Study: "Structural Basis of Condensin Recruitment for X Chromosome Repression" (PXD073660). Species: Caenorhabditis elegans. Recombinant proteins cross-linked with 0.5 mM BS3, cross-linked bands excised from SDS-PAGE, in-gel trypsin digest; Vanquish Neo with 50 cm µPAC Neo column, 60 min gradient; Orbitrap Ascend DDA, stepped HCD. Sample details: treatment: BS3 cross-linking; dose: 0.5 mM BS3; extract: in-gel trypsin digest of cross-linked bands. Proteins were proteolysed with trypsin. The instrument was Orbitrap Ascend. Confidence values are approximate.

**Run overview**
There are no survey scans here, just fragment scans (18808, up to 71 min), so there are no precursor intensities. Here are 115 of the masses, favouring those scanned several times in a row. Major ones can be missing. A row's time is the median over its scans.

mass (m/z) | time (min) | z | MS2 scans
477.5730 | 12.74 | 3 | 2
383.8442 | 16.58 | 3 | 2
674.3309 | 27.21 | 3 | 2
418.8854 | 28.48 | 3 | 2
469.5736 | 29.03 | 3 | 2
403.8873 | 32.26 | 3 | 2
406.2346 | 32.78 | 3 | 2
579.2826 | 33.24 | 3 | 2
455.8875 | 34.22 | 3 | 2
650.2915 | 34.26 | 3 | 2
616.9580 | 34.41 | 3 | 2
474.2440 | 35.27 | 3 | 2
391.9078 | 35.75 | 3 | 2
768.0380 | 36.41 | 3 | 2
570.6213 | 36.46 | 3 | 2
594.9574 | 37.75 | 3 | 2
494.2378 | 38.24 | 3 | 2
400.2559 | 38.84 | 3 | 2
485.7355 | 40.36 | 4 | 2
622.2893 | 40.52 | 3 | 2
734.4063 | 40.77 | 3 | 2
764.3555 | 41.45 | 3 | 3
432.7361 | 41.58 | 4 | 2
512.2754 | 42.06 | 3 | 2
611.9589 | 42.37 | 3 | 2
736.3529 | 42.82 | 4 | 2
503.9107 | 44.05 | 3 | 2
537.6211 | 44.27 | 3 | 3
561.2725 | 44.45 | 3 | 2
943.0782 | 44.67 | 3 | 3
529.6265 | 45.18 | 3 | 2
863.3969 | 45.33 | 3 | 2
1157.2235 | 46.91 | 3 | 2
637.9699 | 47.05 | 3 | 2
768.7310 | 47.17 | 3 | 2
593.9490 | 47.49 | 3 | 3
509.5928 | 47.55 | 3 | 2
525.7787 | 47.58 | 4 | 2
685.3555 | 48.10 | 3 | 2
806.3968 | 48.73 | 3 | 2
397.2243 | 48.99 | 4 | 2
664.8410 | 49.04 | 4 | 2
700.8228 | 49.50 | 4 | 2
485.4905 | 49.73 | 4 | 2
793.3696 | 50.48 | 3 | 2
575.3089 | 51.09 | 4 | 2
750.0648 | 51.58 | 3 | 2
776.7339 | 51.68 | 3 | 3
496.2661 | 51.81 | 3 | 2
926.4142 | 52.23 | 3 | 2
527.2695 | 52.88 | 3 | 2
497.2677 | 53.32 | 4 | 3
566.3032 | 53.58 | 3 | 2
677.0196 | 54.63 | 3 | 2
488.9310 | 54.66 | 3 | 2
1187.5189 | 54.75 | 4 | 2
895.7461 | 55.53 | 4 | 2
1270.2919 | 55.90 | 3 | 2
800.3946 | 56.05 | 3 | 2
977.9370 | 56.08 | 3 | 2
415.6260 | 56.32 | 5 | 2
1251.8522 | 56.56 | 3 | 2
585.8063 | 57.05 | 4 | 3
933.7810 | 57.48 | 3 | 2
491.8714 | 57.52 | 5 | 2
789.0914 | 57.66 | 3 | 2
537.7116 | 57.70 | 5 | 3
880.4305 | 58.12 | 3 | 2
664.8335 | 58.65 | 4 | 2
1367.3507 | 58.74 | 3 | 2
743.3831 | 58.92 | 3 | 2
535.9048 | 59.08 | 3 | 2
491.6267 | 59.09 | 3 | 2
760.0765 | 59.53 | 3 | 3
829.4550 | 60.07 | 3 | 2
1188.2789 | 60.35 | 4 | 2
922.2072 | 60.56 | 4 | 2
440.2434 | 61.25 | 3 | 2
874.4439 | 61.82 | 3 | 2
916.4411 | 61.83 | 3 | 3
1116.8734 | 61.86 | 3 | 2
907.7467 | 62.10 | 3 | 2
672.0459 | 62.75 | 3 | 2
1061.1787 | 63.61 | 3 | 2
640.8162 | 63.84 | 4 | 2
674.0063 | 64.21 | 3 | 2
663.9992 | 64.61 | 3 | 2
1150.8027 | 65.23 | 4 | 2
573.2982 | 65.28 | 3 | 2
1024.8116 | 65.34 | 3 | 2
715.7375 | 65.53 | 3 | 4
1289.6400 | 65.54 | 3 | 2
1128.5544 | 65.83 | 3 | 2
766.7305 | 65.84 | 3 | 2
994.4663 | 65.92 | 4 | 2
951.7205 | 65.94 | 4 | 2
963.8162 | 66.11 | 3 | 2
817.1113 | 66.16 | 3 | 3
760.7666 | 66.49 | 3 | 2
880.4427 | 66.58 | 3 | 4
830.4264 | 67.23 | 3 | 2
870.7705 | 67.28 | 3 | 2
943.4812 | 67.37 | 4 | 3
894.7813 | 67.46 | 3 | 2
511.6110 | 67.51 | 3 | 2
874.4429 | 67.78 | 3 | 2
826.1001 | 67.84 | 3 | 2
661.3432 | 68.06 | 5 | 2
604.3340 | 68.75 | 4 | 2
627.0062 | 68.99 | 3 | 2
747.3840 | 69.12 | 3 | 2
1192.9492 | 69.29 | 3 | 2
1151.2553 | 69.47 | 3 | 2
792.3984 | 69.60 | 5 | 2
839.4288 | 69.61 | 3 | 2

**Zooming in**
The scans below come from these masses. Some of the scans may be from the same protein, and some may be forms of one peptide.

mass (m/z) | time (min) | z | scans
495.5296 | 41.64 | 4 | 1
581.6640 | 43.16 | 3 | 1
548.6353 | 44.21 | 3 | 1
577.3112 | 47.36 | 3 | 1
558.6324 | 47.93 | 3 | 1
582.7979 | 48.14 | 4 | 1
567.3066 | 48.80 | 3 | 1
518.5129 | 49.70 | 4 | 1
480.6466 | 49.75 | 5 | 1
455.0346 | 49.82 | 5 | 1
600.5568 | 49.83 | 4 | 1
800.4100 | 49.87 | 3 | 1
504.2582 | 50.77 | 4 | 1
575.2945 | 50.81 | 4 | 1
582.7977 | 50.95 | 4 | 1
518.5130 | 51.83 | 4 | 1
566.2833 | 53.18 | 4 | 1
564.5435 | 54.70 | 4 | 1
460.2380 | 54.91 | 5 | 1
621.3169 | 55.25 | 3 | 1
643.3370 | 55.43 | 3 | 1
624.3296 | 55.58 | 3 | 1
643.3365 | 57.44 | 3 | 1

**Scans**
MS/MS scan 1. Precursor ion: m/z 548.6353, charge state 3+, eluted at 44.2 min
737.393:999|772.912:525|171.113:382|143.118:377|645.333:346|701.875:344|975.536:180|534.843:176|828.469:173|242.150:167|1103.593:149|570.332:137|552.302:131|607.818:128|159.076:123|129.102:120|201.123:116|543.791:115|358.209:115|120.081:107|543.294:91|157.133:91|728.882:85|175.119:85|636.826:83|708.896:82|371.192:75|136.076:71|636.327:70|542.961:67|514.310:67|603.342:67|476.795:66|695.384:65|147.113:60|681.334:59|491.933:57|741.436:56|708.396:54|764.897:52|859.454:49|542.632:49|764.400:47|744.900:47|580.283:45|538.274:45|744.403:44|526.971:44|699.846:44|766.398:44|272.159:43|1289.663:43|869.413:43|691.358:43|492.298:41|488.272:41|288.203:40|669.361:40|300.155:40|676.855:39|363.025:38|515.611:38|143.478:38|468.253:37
Ions assigned: 147.113: y1 | 358.209: y3 | 514.310: y4 | 741.436: y6 | 828.469: y7 | 975.536: y8 | 488.272: y8 2+ | 1103.593: y9 | 552.302: y9 2+ | 1289.663: y10 | 645.333: y10 2+ | 701.875: y11 2+ | 468.253: y11 3+ | 737.393: y12 2+ | 491.933: y12 3+ | 772.912: y13 2+ | 515.611: y13 3+ | 171.113: b2 | 242.150: b3 | 669.361: b6 | 129.102: y1-H2O | 543.294: y9-H2O 2+ | 543.791: y9-NH3 2+ | 636.327: y10-H2O 2+ | 636.826: y10-NH3 2+ | 728.882: y12-NH3 2+ | 764.400: y13-NH3 2+ | 143.118: a2 | 542.632: parent-H2O 3+ | 542.961: parent-NH3 3+ | 272.159: int(LE[+57.0215]-CO) | 300.155: int(LE[+57.0215]) | 371.192: int(ALE[+57.0215]) | 120.081: F immonium | 764.897: y13-NH3 2+ isotope
Best hit: VAALE[+57.0215]QFSNLRPNK - 0.90
Source protein: Condensin complex subunit capg-1 (capg-1, G5EFJ4)

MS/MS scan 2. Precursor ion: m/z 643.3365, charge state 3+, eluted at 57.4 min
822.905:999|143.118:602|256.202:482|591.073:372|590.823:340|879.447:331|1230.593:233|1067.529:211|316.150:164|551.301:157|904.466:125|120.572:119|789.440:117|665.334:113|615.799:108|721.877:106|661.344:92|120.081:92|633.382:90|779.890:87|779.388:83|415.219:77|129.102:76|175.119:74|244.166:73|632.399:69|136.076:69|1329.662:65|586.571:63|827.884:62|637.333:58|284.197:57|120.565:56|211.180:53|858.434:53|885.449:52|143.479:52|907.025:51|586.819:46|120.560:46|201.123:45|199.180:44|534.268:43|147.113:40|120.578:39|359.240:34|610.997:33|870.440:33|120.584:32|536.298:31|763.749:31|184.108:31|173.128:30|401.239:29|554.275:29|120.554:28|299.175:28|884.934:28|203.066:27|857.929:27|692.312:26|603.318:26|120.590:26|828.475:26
Ions assigned: 175.119: y1 | 661.344: y5 | 789.440: y6 | 904.466: y7 | 1067.529: y8 | 534.268: y8 2+ | 1230.593: y9 | 615.799: y9 2+ | 1329.662: y10 | 665.334: y10 2+ | 721.877: y11 2+ | 779.388: y12 2+ | 822.905: y13 2+ | 879.447: y14 2+ | 284.197: b2 | 870.440: y14-H2O 2+ | 143.118: a1 | 256.202: a2 | 637.333: parent-H2O 3+ | 173.128: int(LS-CO) | 201.123: int(LS) | 203.066: int(SD) | 316.150: int(LSD) | 415.219: int(SDIV) | 136.076: Y immonium | 779.890: y12 2+ isotope
Best hit: [+57.0215]-LLSDIVYYDKC[+57.0215]LNVR - 0.80
Source protein: Condensin complex subunit capg-1 (capg-1, G5EFJ4), if the peptide is right

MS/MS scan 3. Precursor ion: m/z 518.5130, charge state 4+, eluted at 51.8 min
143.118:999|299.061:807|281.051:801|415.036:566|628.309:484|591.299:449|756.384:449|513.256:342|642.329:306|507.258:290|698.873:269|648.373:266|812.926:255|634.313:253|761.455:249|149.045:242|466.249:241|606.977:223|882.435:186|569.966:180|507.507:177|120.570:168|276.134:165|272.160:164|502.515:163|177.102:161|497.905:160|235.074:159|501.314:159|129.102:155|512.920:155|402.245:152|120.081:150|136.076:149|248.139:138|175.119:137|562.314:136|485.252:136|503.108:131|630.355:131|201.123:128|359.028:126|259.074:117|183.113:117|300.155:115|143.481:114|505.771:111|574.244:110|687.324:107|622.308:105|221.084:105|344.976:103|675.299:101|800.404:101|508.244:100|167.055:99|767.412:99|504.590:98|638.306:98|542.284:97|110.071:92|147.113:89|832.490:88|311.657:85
Ions assigned: 175.119: y1 | 402.245: y3 | 501.314: y4 | 630.355: y5 | 767.412: y6 | 882.435: y7 | 505.771: y8 2+ | 562.314: y9 2+ | 642.329: y10 2+ | 698.873: y11 2+ | 466.249: y11 3+ | 756.384: y12 2+ | 504.590: y12 3+ | 812.926: y13 2+ | 542.284: y13 3+ | 591.299: y14 3+ | 300.155: b2 | 675.299: b5 | 272.160: a2 | 502.515: parent-CH4SO 4+ | 110.071: H immonium
Best hit: IE[+57.0215]M[+15.9949]LDLC[+57.0215]LKDHEVNIR - 0.50; else [+57.0215]-IEM[+15.9949]LDLC[+57.0215]LKDHEVNIR - 0.35
The fragments leave the site open.
Source protein: Condensin complex subunit capg-1 (capg-1, G5EFJ4)

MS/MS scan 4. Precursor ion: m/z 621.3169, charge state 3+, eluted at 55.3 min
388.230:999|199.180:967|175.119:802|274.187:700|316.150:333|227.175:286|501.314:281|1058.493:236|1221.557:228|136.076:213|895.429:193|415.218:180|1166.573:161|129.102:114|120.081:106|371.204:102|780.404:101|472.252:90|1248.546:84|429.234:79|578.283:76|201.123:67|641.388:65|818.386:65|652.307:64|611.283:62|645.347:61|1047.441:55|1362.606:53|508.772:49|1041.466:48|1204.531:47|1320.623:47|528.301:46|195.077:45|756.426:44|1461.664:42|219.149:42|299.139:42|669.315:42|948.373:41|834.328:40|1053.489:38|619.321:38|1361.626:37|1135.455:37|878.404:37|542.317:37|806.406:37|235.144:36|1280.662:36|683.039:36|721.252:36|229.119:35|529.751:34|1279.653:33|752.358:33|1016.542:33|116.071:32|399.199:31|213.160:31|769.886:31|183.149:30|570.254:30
Ions assigned: 175.119: y1 | 274.187: y2 | 388.230: y3 | 501.314: y4 | 652.307: y5 | 780.404: y6 | 895.429: y7 | 1058.493: y8 | 529.751: y8 2+ | 1221.557: y9 | 611.283: y9 2+ | 1320.623: y10 | 818.386: y13 2+ | 227.175: b2 | 429.234: b4 | 542.317: b5 | 641.388: b6 | 1361.626: b11 | 371.204: y3-NH3 | 878.404: y7-NH3 | 1041.466: y8-NH3 | 1204.531: y9-NH3 | 199.180: a2 | 201.123: int(LS) | 213.160: int(IV) | 229.119: int(DI) | 316.150: int(LSD) | 415.218: int(SDIV) | 570.254: int(YYDK) | 136.076: Y immonium
Best hit: LLSDIVYYDKC[+47.9847]LNVR - 0.90
Source protein: Condensin complex subunit capg-1 (capg-1, G5EFJ4)

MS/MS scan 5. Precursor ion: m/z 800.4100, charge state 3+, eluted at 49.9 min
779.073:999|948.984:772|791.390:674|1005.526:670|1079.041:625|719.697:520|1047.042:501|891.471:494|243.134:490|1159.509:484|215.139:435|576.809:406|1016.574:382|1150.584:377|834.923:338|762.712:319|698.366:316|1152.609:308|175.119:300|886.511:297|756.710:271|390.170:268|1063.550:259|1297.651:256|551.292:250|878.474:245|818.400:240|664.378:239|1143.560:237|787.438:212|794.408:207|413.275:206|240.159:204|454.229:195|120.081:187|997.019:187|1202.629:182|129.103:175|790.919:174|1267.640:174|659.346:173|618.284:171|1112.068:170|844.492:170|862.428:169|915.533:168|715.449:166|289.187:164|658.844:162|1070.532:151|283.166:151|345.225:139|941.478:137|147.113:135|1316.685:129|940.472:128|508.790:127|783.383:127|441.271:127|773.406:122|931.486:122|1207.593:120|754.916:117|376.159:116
Ions assigned: 147.113: y1 | 289.187: y3 | 787.438: y7 | 886.511: y8 | 1152.609: y10 | 576.809: y10 2+ | 1267.640: y11 | 698.366: y12 2+ | 754.916: y13 2+ | 834.923: y14 2+ | 891.471: y15 2+ | 948.984: y16 2+ | 1005.526: y17 2+ | 1079.041: y18 2+ | 719.697: y18 3+ | 1143.560: y19 2+ | 762.712: y19 3+ | 243.134: b2 | 390.170: b3 | 618.284: b5 | 129.103: y1-H2O | 940.472: y16-NH3 2+ | 997.019: y17-NH3 2+ | 1047.042: y18-CH4SO 2+ | 1070.532: y18-NH3 2+ | 215.139: a2 | 779.073: parent-CH4SO 3+ | 794.408: parent-H2O 3+
Best hit: IEM[+15.9949]LDLC[+57.0215]LKDHEVNIRDAAK - 0.99
Source protein: Condensin complex subunit capg-1 (capg-1, G5EFJ4)

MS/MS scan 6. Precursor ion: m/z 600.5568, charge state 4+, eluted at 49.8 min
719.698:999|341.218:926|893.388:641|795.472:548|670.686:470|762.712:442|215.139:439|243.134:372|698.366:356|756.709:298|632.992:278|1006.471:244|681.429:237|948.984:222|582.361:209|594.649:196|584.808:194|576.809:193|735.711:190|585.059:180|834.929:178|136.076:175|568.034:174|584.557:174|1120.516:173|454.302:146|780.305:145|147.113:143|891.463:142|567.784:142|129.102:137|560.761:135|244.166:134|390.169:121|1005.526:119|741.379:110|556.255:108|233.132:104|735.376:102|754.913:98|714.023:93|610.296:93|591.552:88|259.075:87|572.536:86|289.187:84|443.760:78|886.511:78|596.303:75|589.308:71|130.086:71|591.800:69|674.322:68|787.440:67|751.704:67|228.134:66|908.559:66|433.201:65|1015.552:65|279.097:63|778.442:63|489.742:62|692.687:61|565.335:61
The same neutral mass as scan 5, in a different charge state and at about the same time. The peaks in common include that scan's y12 2+, y13 2+, y14 2+, y15 2+, y16 2+, y17 2+, y18 3+ and y19 3+.
Ions assigned: 147.113: y1 | 289.187: y3 | 787.440: y7 | 886.511: y8 | 443.760: y8 2+ | 1015.552: y9 | 576.809: y10 2+ | 698.366: y12 2+ | 754.913: y13 2+ | 834.929: y14 2+ | 891.463: y15 2+ | 594.649: y15 3+ | 948.984: y16 2+ | 632.992: y16 3+ | 1005.526: y17 2+ | 670.686: y17 3+ | 719.698: y18 3+ | 762.712: y19 3+ | 243.134: b2 | 390.169: b3 | 751.704: b19 3+ | 129.102: y1-H2O | 130.086: y1-NH3 | 215.139: a2 | 584.557: parent-CH4SO 4+ | 596.303: parent-NH3 4+ | 228.134: int(NI) | 584.808: parent-CH4SO 4+ isotope | 585.059: parent-CH4SO 4+ 2nd isotope
Best hit: IEM[+15.9949]LDLC[+57.0215]LKDHEVNIRDAAK - 0.99
Source protein: Condensin complex subunit capg-1 (capg-1, G5EFJ4)
Probably mixed in: YDEKEDLLNVQIPPK [z=3] - 244.166: y2 | 279.097: b2 | 341.218: y3 | 454.302: y4 | 582.361: y5 | 681.429: y6 | 780.305: b6 | 795.472: y7 | 893.388: b7 | 908.559: y8 | 1006.471: b8 | 1120.516: b9

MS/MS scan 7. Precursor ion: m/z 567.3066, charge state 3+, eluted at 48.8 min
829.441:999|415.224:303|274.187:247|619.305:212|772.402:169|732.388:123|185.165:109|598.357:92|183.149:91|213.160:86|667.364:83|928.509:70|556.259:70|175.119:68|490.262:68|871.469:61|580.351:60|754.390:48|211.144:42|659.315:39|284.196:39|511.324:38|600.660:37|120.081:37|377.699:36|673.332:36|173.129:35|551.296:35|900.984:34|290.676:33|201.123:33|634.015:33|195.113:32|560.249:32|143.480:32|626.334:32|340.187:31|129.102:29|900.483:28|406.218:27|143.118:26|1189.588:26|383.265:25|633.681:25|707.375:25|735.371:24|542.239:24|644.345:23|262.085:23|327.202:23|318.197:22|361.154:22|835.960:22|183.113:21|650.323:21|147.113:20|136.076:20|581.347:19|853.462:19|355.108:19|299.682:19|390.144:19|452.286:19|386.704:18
Ions assigned: none
Best hit: unidentified

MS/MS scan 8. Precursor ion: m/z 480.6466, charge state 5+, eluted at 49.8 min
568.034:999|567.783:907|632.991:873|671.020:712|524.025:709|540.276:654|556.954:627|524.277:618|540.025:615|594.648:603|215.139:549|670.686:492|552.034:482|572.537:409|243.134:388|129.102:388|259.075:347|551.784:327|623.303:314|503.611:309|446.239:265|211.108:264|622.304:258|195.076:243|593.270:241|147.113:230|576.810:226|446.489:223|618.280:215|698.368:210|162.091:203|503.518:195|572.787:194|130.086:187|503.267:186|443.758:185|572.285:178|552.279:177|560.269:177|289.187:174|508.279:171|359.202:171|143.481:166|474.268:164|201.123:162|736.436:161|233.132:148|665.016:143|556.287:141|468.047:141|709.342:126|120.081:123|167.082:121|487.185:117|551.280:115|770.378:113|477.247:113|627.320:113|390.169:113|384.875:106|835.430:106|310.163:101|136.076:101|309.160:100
The same neutral mass as scan 6, at another charge and at about the same time. Recurring here: scan 6's y1, y3, y8 2+, y10 2+, y12 2+, y15 3+, y16 3+ and y17 3+.
Ions assigned: 147.113: y1 | 289.187: y3 | 443.758: y8 2+ | 508.279: y9 2+ | 576.810: y10 2+ | 384.875: y10 3+ | 698.368: y12 2+ | 503.611: y13 3+ | 556.954: y14 3+ | 594.648: y15 3+ | 632.991: y16 3+ | 670.686: y17 3+ | 243.134: b2 | 390.169: b3 | 618.280: b5 | 129.102: y1-H2O | 130.086: y1-NH3 | 201.123: y2-NH3 | 215.139: a2 | 671.020: y17 3+ isotope
Best hit: IEM[+15.9949]LDLC[+57.0215]LKDHEVNIRDAAK - 0.99
Source protein: Condensin complex subunit capg-1 (capg-1, G5EFJ4)

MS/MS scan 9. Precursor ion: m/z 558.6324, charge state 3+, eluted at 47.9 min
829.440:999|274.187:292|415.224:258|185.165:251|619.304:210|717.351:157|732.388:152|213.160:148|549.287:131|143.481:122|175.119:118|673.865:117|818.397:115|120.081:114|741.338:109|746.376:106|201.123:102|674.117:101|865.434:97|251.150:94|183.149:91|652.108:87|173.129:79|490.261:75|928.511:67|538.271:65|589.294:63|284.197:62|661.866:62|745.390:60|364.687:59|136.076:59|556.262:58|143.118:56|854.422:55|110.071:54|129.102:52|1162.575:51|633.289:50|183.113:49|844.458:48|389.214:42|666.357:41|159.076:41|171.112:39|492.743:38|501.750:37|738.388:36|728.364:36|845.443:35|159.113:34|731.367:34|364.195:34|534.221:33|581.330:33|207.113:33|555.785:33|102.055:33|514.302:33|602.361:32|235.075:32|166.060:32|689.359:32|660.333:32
Ions assigned: 175.119: y1 | 274.187: y2 | 389.214: y3 | 490.261: y4 | 619.304: y5 | 732.388: y6 | 829.440: y7 | 415.224: y7 2+ | 928.511: y8 | 538.271: y9 2+ | 1162.575: y10 | 731.367: y13 2+ | 213.160: b2 | 284.197: b3 | 746.376: b7 | 845.443: b8 | 581.330: b6-H2O | 728.364: b7-H2O | 185.165: a2 | 143.118: int(VA-CO) | 171.112: int(VA) | 235.075: int(SM[+15.9949]) | 556.262: int(PLETD) | 102.055: E immonium
Best hit: LVAVQ[+0.9840]SM[+15.9949]VPLETDVR - 0.95
Source protein: Condensin complex subunit capg-1 (capg-1, G5EFJ4)

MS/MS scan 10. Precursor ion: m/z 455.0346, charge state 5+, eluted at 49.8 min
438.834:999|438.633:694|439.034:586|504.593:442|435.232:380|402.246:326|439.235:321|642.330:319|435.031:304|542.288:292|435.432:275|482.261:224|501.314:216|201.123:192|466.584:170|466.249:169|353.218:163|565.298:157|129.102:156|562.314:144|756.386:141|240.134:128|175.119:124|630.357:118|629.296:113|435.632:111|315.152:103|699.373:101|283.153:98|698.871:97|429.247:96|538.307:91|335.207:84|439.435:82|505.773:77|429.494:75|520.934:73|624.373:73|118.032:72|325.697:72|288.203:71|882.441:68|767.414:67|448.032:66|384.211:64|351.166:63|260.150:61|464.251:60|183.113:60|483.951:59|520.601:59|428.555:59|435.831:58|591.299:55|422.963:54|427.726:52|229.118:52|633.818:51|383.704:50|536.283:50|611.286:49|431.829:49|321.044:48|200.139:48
Ions assigned: 175.119: y1 | 288.203: y2 | 402.246: y3 | 501.314: y4 | 630.357: y5 | 767.414: y6 | 384.211: y6 2+ | 882.441: y7 | 505.773: y8 2+ | 562.314: y9 2+ | 642.330: y10 2+ | 428.555: y10 3+ | 698.871: y11 2+ | 466.249: y11 3+ | 756.386: y12 2+ | 504.593: y12 3+ | 542.288: y13 3+ | 591.299: y14 3+ | 633.818: y10-NH3 2+ | 240.134: b2-H2O | 353.218: b3-H2O | 482.261: b4-H2O | 629.296: b5-H2O | 315.152: b5-H2O 2+ | 466.584: y11 3+ isotope | 699.373: y11 2+ isotope
Best hit: EKIEM[+15.9949]LDLC[+57.0215]LKDHEVNIR - 0.99
Source protein: Condensin complex subunit capg-1 (capg-1, G5EFJ4)

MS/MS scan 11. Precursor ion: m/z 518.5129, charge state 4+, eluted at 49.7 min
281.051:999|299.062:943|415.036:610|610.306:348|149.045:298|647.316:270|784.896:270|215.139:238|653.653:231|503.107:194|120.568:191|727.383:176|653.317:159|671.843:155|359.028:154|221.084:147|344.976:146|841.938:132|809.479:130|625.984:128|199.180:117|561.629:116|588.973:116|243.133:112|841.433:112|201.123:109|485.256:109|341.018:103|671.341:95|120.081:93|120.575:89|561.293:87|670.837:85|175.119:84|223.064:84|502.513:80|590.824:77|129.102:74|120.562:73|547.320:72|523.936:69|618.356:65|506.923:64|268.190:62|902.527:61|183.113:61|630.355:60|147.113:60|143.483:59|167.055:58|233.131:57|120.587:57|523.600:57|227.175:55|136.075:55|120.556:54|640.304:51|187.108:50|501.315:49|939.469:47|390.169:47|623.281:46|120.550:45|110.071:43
Against scan 10, the neutral mass is about 200.11 Da lighter. Shared peaks include scan 10's y1, y4 and y5.
Ions assigned: 175.119: y1 | 501.315: y4 | 630.355: y5 | 939.469: y7 | 590.824: y9 2+ | 670.837: y10 2+ | 727.383: y11 2+ | 485.256: y11 3+ | 784.896: y12 2+ | 523.600: y12 3+ | 841.433: y13 2+ | 561.293: y13 3+ | 610.306: y14 3+ | 653.317: y15 3+ | 243.133: b2 | 390.169: b3 | 215.139: a2 | 502.513: parent-CH4SO 4+ | 110.071: H immonium | 523.936: y12 3+ isotope | 561.629: y13 3+ isotope | 653.653: y15 3+ isotope | 671.341: y10 2+ isotope | 671.843: y10 2+ 2nd isotope | 841.938: y13 2+ isotope
Best hit: IEM[+15.9949]LDLC[+57.0215]LKDH[+57.0215]EVNIR - 0.50; else IEM[+15.9949]LDLC[+57.0215]LKD[+57.0215]HEVNIR - 0.20
The fragments leave the site open.
Source protein: Condensin complex subunit capg-1 (capg-1, G5EFJ4), if the peptide is right

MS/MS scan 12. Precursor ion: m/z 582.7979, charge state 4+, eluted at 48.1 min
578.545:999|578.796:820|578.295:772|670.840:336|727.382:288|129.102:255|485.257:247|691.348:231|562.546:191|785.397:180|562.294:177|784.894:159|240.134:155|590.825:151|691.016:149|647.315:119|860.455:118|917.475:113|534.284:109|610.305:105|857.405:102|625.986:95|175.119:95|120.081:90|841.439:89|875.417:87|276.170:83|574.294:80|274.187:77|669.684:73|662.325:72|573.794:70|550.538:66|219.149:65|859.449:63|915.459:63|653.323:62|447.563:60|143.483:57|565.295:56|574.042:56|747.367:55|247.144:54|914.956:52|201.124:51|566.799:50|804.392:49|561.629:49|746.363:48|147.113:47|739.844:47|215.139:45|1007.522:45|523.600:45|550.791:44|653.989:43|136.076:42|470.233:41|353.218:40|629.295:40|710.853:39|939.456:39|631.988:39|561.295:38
Ions assigned: 175.119: y1 | 939.456: y7 | 470.233: y7 2+ | 534.284: y8 2+ | 590.825: y9 2+ | 670.840: y10 2+ | 447.563: y10 3+ | 727.382: y11 2+ | 485.257: y11 3+ | 784.894: y12 2+ | 523.600: y12 3+ | 841.439: y13 2+ | 561.295: y13 3+ | 914.956: y14 2+ | 610.305: y14 3+ | 653.323: y15 3+ | 691.016: y16 3+ | 550.538: y17 4+ | 875.417: b7 | 662.325: y10-NH3 2+ | 240.134: b2-H2O | 353.218: b3-H2O | 629.295: b5-H2O | 857.405: b7-H2O | 566.799: parent-CH4SO 4+ | 578.295: parent-H2O 4+ | 578.545: parent-NH3 4+ | 550.791: y17 4+ isotope | 561.629: y13 3+ isotope | 578.796: parent-NH3 4+ isotope | 691.348: y16 3+ isotope | 785.397: y12 2+ isotope | 915.459: y14 2+ isotope
Best hit: EKIEM[+15.9949]LDLC[+57.0215]LKDH[+57.0215]EVNIR - 0.40; else EKIEM[+15.9949]LDLC[+57.0215]LKDHE[+57.0215]VNIR - 0.15; else EKIEM[+15.9949]LDLC[+57.0215]LKD[+57.0215]HEVNIR - 0.15
The fragments leave the site open.
Source protein: Condensin complex subunit capg-1 (capg-1, G5EFJ4), if the peptide is right

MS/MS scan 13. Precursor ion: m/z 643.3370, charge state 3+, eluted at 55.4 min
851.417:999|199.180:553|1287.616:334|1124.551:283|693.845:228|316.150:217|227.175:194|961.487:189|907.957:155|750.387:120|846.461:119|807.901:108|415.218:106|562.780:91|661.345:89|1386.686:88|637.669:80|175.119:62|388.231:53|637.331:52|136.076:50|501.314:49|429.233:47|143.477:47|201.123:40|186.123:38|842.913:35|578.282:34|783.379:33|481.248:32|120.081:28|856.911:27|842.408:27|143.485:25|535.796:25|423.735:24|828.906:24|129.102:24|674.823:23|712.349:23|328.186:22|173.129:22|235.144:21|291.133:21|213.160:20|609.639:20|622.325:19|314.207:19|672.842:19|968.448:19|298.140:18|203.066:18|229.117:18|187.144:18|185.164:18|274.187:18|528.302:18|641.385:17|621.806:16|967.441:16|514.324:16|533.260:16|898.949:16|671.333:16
Relative to scan 4, the neutral mass is about 66.06 Da heavier. Recurring here: that scan's b2, b4, b6, y1, y2, y3 and y4. Shifted by that mass, divided by the ion's charge: scan 4's y6 to 846.461, y7 to 961.487, y8 to 1124.551, y8 2+ to 562.780, y9 to 1287.616.
Ions assigned: 175.119: y1 | 274.187: y2 | 388.231: y3 | 501.314: y4 | 661.345: y5 | 846.461: y6 | 423.735: y6 2+ | 961.487: y7 | 481.248: y7 2+ | 1124.551: y8 | 562.780: y8 2+ | 1287.616: y9 | 1386.686: y10 | 693.845: y10 2+ | 750.387: y11 2+ | 807.901: y12 2+ | 851.417: y13 2+ | 907.957: y14 2+ | 227.175: b2 | 314.207: b3 | 429.233: b4 | 641.385: b6 | 415.218: y6-NH3 2+ | 842.408: y13-H2O 2+ | 898.949: y14-H2O 2+ | 199.180: a2 | 637.331: parent-H2O 3+ | 173.129: int(LS-CO) | 185.164: int(IV-CO) | 201.123: int(LS) | 203.066: int(SD) | 213.160: int(IV) | 229.117: int(DI) | 298.140: int(LSD-H2O) | 316.150: int(LSD) | 328.186: int(DIV) | 136.076: Y immonium | 637.669: parent-H2O 3+ isotope | 842.913: y13-H2O 2+ isotope
Best hit: LLSDIVYYDK[+57.0215]C[+57.0215]LNVR - 0.90
Source protein: Condensin complex subunit capg-1 (capg-1, G5EFJ4)

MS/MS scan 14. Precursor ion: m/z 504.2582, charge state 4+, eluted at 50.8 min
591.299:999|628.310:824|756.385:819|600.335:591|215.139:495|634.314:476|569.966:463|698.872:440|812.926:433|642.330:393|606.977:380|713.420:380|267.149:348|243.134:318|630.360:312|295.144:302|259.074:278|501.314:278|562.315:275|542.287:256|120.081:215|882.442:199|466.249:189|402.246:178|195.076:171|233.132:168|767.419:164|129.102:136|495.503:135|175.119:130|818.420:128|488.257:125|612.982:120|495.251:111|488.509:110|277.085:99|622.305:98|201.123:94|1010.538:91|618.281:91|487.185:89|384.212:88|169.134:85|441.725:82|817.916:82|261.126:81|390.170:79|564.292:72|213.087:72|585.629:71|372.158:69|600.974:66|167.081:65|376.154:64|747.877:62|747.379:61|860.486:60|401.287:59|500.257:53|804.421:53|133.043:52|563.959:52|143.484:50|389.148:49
Against scan 10, this peptide measures about 257.13 Da lighter. The peaks in common include scan 10's y7, y9 2+, y10 2+, y11 2+, y11 3+, y12 2+, y13 3+ and y14 3+.
Ions assigned: 175.119: y1 | 402.246: y3 | 501.314: y4 | 630.360: y5 | 767.419: y6 | 384.212: y6 2+ | 882.442: y7 | 441.725: y7 2+ | 1010.538: y8 | 562.315: y9 2+ | 642.330: y10 2+ | 698.872: y11 2+ | 466.249: y11 3+ | 756.385: y12 2+ | 812.926: y13 2+ | 542.287: y13 3+ | 591.299: y14 3+ | 634.314: y15 3+ | 243.134: b2 | 390.170: b3 | 618.281: b5 | 747.379: y12-H2O 2+ | 747.877: y12-NH3 2+ | 804.421: y13-NH3 2+ | 372.158: b3-H2O | 215.139: a2 | 488.257: parent-CH4SO 4+ | 233.132: int(M[+15.9949]L-CO) | 259.074: int(EM[+15.9949]-H2O) | 261.126: int(M[+15.9949]L) | 277.085: int(EM[+15.9949]) | 376.154: int(M[+15.9949]LD) | 389.148: int(DLC[+57.0215]) | 133.043: C(cam) immonium | 488.509: parent-CH4SO 4+ isotope
Best hit: IEM[+15.9949]LDLC[+57.0215]LKDHEVNIR - 0.99
Source protein: Condensin complex subunit capg-1 (capg-1, G5EFJ4)

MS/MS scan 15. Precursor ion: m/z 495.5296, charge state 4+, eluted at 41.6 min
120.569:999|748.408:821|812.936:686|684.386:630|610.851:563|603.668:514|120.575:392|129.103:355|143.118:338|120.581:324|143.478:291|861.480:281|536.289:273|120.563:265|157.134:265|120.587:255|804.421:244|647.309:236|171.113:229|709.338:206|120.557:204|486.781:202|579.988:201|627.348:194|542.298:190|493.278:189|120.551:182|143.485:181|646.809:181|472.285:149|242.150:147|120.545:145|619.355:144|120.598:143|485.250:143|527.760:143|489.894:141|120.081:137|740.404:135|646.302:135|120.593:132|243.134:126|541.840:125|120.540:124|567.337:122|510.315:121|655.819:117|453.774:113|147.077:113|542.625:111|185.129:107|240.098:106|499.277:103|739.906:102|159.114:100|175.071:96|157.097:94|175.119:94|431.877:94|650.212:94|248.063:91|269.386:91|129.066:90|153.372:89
Compared with scan 1, this peptide measures about 335.21 Da heavier. Shared peaks include scan 1's b2 and b3. Moved by the same mass, divided by the ion's charge: scan 1's y10 2+ to 812.936 (y13 2+ here), y11 3+ to 579.988 (y14 3+ here), y12 3+ to 603.668 (y15 3+ here), y13 3+ to 627.348 (y16 3+ here).
Ions assigned: 175.119: y1 | 453.774: y7 2+ | 510.315: y8 2+ | 567.337: y9 2+ | 610.851: y10 2+ | 684.386: y11 2+ | 499.277: y12 3+ | 812.936: y13 2+ | 542.298: y13 3+ | 579.988: y14 3+ | 603.668: y15 3+ | 627.348: y16 3+ | 171.113: b2 | 242.150: b3 | 739.906: y12-NH3 2+ | 804.421: y13-NH3 2+ | 143.118: a2 | 120.081: F immonium | 740.404: y12-NH3 2+ isotope
Best hit: VAALEQFSNLRPNKHVR - 0.99
Source protein: Condensin complex subunit capg-1 (capg-1, G5EFJ4)

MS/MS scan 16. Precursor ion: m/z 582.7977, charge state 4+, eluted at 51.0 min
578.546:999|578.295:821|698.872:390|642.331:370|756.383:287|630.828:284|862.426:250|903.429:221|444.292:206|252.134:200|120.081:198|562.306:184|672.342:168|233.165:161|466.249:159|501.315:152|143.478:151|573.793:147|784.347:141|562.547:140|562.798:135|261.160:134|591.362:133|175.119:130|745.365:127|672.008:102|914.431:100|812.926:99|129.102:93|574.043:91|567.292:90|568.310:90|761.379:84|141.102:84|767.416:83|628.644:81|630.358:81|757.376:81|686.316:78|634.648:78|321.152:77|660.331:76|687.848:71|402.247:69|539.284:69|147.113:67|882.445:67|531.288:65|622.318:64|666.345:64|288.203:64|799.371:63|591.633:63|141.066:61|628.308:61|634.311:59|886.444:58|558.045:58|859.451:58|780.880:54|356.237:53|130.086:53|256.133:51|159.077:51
Ions assigned: 175.119: y1 | 288.203: y2 | 402.247: y3 | 501.315: y4 | 630.358: y5 | 767.416: y6 | 882.445: y7 | 562.306: y9 2+ | 642.331: y10 2+ | 698.872: y11 2+ | 466.249: y11 3+ | 756.383: y12 2+ | 812.926: y13 2+ | 886.444: y14 2+ | 634.311: y15 3+ | 672.008: y16 3+ | 914.431: b14 2+ | 539.284: b4-H2O | 686.316: b5-H2O | 578.295: parent-H2O 4+ | 578.546: parent-NH3 4+ | 634.648: y15 3+ isotope | 672.342: y16 3+ isotope
Best hit: EK[+57.0215]IEM[+15.9949]LDLC[+57.0215]LKDHEVNIR - 0.30; else [+57.0215]-EKIEM[+15.9949]LDLC[+57.0215]LKDHEVNIR - 0.20; else E[+57.0215]KIEM[+15.9949]LDLC[+57.0215]LKDHEVNIR - 0.10; else EKIE[+57.0215]M[+15.9949]LDLC[+57.0215]LKDHEVNIR - 0.10
The fragments leave the site open.
Source protein: Condensin complex subunit capg-1 (capg-1, G5EFJ4), if the peptide is right

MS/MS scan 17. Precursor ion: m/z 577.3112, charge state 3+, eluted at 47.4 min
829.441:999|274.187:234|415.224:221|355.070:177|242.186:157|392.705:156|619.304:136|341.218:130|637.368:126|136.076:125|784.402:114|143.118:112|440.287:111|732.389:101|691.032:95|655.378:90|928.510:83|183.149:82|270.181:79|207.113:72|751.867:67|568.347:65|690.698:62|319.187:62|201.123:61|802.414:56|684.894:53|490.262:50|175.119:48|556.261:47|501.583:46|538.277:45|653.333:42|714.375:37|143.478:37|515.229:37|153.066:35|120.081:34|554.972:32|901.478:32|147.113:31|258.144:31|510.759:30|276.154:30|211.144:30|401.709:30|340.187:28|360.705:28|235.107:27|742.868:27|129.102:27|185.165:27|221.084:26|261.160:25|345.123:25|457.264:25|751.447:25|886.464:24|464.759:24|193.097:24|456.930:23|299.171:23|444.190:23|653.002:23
Against scan 9, the neutral mass is about 56.04 Da heavier. Shared peaks include scan 9's y2, y4, y5, y6, y7, y7 2+, y8 and y9 2+. Shifted by that mass: that scan's b7 to 802.414, b8 to 901.478.
Ions assigned: 175.119: y1 | 274.187: y2 | 490.262: y4 | 619.304: y5 | 732.389: y6 | 829.441: y7 | 415.224: y7 2+ | 928.510: y8 | 464.759: y8 2+ | 538.277: y9 2+ | 270.181: b2 | 341.218: b3 | 440.287: b4 | 568.347: b5 | 655.378: b6 | 802.414: b7 | 901.478: b8 | 714.375: y6-H2O | 637.368: b6-H2O | 784.402: b7-H2O | 143.118: a1 | 242.186: a2 | 183.149: int(PL-CO) | 211.144: int(PL) | 299.171: int(AVQ) | 340.187: int(PLE) | 556.261: int(PLETD)
Best hit: [+57.0215]-LVAVQSM[+15.9949]VPLETDVR - 0.70
Source protein: Condensin complex subunit capg-1 (capg-1, G5EFJ4), if the peptide is right

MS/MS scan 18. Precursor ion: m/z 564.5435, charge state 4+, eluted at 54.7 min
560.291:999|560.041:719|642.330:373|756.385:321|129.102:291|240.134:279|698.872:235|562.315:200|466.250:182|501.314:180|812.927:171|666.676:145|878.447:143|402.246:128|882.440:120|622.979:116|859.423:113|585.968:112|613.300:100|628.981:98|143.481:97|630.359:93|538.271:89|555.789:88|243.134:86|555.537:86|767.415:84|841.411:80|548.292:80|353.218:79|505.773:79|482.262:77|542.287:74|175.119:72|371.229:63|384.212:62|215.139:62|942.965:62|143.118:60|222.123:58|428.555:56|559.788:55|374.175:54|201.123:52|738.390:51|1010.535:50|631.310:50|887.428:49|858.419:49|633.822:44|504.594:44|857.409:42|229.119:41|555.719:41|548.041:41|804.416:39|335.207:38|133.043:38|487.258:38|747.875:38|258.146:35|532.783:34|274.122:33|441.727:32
Relative to scan 10, the neutral mass is about 15.99 Da lighter. Shared peaks include that scan's y9 2+, y10 2+, y10 3+, y11 2+, y11 3+, y12 2+, y12 3+ and y13 3+. Moved by the same mass, divided by the ion's charge: that scan's y14 3+ to 585.968.
Ions assigned: 175.119: y1 | 402.246: y3 | 501.314: y4 | 630.359: y5 | 767.415: y6 | 384.212: y6 2+ | 882.440: y7 | 441.727: y7 2+ | 1010.535: y8 | 505.773: y8 2+ | 562.315: y9 2+ | 642.330: y10 2+ | 428.555: y10 3+ | 698.872: y11 2+ | 466.250: y11 3+ | 756.385: y12 2+ | 504.594: y12 3+ | 812.927: y13 2+ | 542.287: y13 3+ | 878.447: y14 2+ | 585.968: y14 3+ | 942.965: y15 2+ | 628.981: y15 3+ | 666.676: y16 3+ | 258.146: b2 | 371.229: b3 | 631.310: b5 | 859.423: b7 | 633.822: y10-NH3 2+ | 747.875: y12-NH3 2+ | 804.416: y13-NH3 2+ | 240.134: b2-H2O | 353.218: b3-H2O | 482.262: b4-H2O | 613.300: b5-H2O | 841.411: b7-H2O | 560.041: parent-H2O 4+ | 560.291: parent-NH3 4+ | 201.123: int(LD-CO) | 215.139: int(IE-CO) | 229.119: int(LD) | 243.134: int(IE) | 274.122: int(LC[+57.0215]) | 374.175: int(IEM) | 487.258: int(IEML) | 133.043: C(cam) immonium
Best hit: EKIEMLDLC[+57.0215]LKDHEVNIR - 0.99
Source protein: Condensin complex subunit capg-1 (capg-1, G5EFJ4)

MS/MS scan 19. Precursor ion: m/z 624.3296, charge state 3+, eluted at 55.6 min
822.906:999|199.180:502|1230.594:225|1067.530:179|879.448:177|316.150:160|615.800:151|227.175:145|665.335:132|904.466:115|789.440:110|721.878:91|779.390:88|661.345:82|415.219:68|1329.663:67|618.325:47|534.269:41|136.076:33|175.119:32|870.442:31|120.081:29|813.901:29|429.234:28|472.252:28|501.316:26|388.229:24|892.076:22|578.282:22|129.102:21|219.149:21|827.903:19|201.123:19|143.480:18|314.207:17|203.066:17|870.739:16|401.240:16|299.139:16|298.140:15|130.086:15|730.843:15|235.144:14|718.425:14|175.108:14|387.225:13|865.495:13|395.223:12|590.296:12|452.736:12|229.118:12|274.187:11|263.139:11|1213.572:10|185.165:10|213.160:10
Compared with scan 13, the neutral mass is about 57.02 Da lighter. The peaks in common include scan 13's b2, b3, b4, y1, y2, y3, y4 and y5. Moved by the same mass, divided by the ion's charge: that scan's y6 to 789.440, y6 2+ to 395.223, y7 to 904.466, y7 2+ to 452.736, y8 to 1067.530.
Ions assigned: 175.119: y1 | 274.187: y2 | 388.229: y3 | 501.316: y4 | 661.345: y5 | 789.440: y6 | 395.223: y6 2+ | 904.466: y7 | 452.736: y7 2+ | 1067.530: y8 | 534.269: y8 2+ | 1230.594: y9 | 615.800: y9 2+ | 1329.663: y10 | 665.335: y10 2+ | 721.878: y11 2+ | 779.390: y12 2+ | 822.906: y13 2+ | 879.448: y14 2+ | 227.175: b2 | 314.207: b3 | 429.234: b4 | 1213.572: y9-NH3 | 813.901: y13-H2O 2+ | 870.442: y14-H2O 2+ | 199.180: a2 | 401.240: a4 | 618.325: parent-H2O 3+ | 185.165: int(IV-CO) | 201.123: int(LS) | 203.066: int(SD) | 213.160: int(IV) | 229.118: int(DI) | 235.144: int(VY-CO) | 263.139: int(VY) | 298.140: int(LSD-H2O) | 316.150: int(LSD) | 415.219: int(SDIV) | 136.076: Y immonium
Best hit: LLSDIVYYDKC[+57.0215]LNVR - 0.99
Source protein: Condensin complex subunit capg-1 (capg-1, G5EFJ4)

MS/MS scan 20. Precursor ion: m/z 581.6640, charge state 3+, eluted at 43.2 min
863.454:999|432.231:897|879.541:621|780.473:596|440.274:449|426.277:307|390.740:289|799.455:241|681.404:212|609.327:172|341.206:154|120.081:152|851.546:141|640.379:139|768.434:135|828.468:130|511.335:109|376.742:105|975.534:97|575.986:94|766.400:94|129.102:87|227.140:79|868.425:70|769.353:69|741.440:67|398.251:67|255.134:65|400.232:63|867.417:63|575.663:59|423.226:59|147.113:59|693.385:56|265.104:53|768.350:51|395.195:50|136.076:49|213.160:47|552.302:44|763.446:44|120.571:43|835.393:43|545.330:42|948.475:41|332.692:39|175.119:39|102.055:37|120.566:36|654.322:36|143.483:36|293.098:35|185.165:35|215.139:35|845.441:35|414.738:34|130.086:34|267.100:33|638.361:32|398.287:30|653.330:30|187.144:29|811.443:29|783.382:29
Against scan 1, this peptide measures about 99.09 Da heavier. Shared peaks include that scan's y1, y6, y7, y8 and y9 2+. Shifted by that mass: that scan's b6 to 768.434 (b7 here).
Ions assigned: 147.113: y1 | 741.440: y6 | 828.468: y7 | 414.738: y7 2+ | 975.534: y8 | 552.302: y9 2+ | 398.251: b4 | 511.335: b5 | 640.379: b6 | 768.434: b7 | 693.385: b12 2+ | 129.102: y1-H2O | 130.086: y1-NH3 | 811.443: y7-NH3 | 120.081: b2-NH3 2+ | 575.986: parent-NH3 3+ | 102.055: E immonium
Best hit: RVAALEQFSNLRPNK - 0.90
Source protein: Condensin complex subunit capg-1 (capg-1, G5EFJ4)

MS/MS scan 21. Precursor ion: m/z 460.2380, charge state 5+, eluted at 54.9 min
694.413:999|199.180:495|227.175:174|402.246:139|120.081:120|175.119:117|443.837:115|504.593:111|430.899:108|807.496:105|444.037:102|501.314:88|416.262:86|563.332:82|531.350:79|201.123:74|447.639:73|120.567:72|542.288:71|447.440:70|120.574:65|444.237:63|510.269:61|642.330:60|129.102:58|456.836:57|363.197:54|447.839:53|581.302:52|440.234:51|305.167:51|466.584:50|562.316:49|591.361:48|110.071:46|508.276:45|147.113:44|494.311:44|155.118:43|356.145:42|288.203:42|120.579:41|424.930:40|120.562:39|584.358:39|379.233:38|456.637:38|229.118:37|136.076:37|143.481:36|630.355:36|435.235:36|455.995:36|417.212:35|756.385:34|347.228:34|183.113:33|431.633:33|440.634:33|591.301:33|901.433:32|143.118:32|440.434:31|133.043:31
Relative to scan 10, this peptide measures about 26.02 Da heavier. Shared peaks include scan 10's y4, y5, y9 2+, y10 2+, y12 2+, y12 3+, y13 3+ and y14 3+.
Ions assigned: 175.119: y1 | 288.203: y2 | 402.246: y3 | 501.314: y4 | 630.355: y5 | 562.316: y9 2+ | 642.330: y10 2+ | 756.385: y12 2+ | 504.593: y12 3+ | 542.288: y13 3+ | 591.301: y14 3+ | 901.433: b7 | 379.233: b3-H2O | 508.276: b4-H2O | 447.440: parent-CH4SO 5+ | 456.637: parent-H2O 5+ | 456.836: parent-NH3 5+ | 110.071: H immonium | 133.043: C(cam) immonium | 447.639: parent-CH4SO 5+ isotope | 447.839: parent-CH4SO 5+ 2nd isotope
Best hit: [+26.0157]-EKIEM[+15.9949]LDLC[+57.0215]LKDHEVNIR - 0.85
Source protein: Condensin complex subunit capg-1 (capg-1, G5EFJ4)

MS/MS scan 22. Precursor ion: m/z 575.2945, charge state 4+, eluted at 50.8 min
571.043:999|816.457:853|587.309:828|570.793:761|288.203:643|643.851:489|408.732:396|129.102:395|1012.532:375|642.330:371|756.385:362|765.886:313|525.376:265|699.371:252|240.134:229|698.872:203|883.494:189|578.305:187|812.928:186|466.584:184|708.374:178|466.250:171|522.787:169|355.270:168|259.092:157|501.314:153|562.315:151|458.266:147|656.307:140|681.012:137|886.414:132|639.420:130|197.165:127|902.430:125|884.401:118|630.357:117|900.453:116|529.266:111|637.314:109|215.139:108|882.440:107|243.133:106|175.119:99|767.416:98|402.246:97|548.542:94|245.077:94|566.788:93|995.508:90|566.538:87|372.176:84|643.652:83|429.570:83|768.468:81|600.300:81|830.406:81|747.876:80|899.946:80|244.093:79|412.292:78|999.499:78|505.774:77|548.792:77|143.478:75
Ions assigned: none
Best hit: unassigned

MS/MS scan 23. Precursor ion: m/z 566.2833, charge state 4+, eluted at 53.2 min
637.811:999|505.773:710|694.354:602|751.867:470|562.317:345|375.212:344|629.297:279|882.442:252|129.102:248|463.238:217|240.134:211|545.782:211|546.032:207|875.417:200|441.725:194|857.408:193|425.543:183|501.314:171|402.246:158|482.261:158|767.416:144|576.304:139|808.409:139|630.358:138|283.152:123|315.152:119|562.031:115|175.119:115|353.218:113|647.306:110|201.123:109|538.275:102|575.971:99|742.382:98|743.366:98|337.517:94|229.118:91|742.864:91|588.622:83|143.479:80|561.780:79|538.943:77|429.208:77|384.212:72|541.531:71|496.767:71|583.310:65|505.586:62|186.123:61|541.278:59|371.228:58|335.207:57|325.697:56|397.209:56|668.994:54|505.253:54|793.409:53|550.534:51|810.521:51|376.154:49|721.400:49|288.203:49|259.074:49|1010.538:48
Against scan 10, this peptide measures about 9.03 Da lighter. Shared peaks include that scan's y3, y4, y5, y6, y6 2+, y7, y8 2+ and y9 2+. Shifted by that mass, divided by the ion's charge: scan 10's y10 2+ to 637.811, y10 3+ to 425.543, y11 2+ to 694.354, y11 3+ to 463.238, y12 2+ to 751.867.
Ions assigned: 175.119: y1 | 288.203: y2 | 402.246: y3 | 501.314: y4 | 630.358: y5 | 767.416: y6 | 384.212: y6 2+ | 882.442: y7 | 441.725: y7 2+ | 1010.538: y8 | 505.773: y8 2+ | 337.517: y8 3+ | 562.317: y9 2+ | 375.212: y9 3+ | 637.811: y10 2+ | 425.543: y10 3+ | 694.354: y11 2+ | 463.238: y11 3+ | 751.867: y12 2+ | 808.409: y13 2+ | 668.994: y16 3+ | 371.228: b3 | 647.306: b5 | 875.417: b7 | 496.767: y8-H2O 2+ | 742.864: y12-H2O 2+ | 240.134: b2-H2O | 353.218: b3-H2O | 482.261: b4-H2O | 583.310: b5-CH4SO | 629.297: b5-H2O | 315.152: b5-H2O 2+ | 742.382: b6-H2O | 743.366: b6-NH3 | 857.408: b7-H2O | 429.208: b7-H2O 2+ | 561.780: parent-H2O 4+ | 562.031: parent-NH3 4+ | 201.123: int(LD-CO) | 229.118: int(LD) | 376.154: int(M[+15.9949]LD)
Best hit: EKIEM[+15.9949]LDLC[+47.9847]LKDHEVNIR - 0.90
Source protein: Condensin complex subunit capg-1 (capg-1, G5EFJ4)

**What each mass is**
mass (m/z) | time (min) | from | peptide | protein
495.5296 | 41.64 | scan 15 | VAALEQFSNLRPNKHVR | capg-1
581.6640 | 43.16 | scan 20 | RVAALEQFSNLRPNK | capg-1
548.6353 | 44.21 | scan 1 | VAALE[+57.0215]QFSNLRPNK | capg-1
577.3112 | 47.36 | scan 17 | [+57.0215]-LVAVQSM[+15.9949]VPLETDVR (uncertain) | capg-1, if the peptide is right
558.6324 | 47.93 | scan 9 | LVAVQ[+0.9840]SM[+15.9949]VPLETDVR | capg-1
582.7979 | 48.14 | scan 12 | EKIEM[+15.9949]LDLC[+57.0215]LKDH[+57.0215]EVNIR (only a guess) | capg-1, if the peptide is right
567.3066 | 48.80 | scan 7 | not assigned | -
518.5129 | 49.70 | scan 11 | IEM[+15.9949]LDLC[+57.0215]LKDH[+57.0215]EVNIR (uncertain) | capg-1, if the peptide is right
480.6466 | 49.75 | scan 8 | IEM[+15.9949]LDLC[+57.0215]LKDHEVNIRDAAK | capg-1
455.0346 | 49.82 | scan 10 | EKIEM[+15.9949]LDLC[+57.0215]LKDHEVNIR | capg-1
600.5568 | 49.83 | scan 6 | IEM[+15.9949]LDLC[+57.0215]LKDHEVNIRDAAK | capg-1
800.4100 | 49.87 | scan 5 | IEM[+15.9949]LDLC[+57.0215]LKDHEVNIRDAAK | capg-1
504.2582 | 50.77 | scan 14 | IEM[+15.9949]LDLC[+57.0215]LKDHEVNIR | capg-1
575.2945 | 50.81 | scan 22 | not assigned | -
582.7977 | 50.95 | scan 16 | EK[+57.0215]IEM[+15.9949]LDLC[+57.0215]LKDHEVNIR (only a guess) | capg-1, if the peptide is right
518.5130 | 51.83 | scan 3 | IE[+57.0215]M[+15.9949]LDLC[+57.0215]LKDHEVNIR (site uncertain) | capg-1
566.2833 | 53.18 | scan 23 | EKIEM[+15.9949]LDLC[+47.9847]LKDHEVNIR | capg-1
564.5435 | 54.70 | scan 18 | EKIEMLDLC[+57.0215]LKDHEVNIR | capg-1
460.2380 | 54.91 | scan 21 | [+26.0157]-EKIEM[+15.9949]LDLC[+57.0215]LKDHEVNIR | capg-1
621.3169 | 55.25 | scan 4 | LLSDIVYYDKC[+47.9847]LNVR | capg-1
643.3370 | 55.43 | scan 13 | LLSDIVYYDK[+57.0215]C[+57.0215]LNVR | capg-1
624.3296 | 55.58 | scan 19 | LLSDIVYYDKC[+57.0215]LNVR | capg-1
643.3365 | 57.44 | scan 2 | [+57.0215]-LLSDIVYYDKC[+57.0215]LNVR (uncertain) | capg-1, if the peptide is right

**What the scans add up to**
- Scans 1, 3, 4, 5, 6, 8, 9, 10, 13, 14, 15, 18, 19, 20, 21 and 23: 8 peptides of Condensin complex subunit capg-1 (capg-1, G5EFJ4). These scans cover residues 292-360 of its 1153 residues. Scans 2, 11, 12, 16 and 17 may belong here too.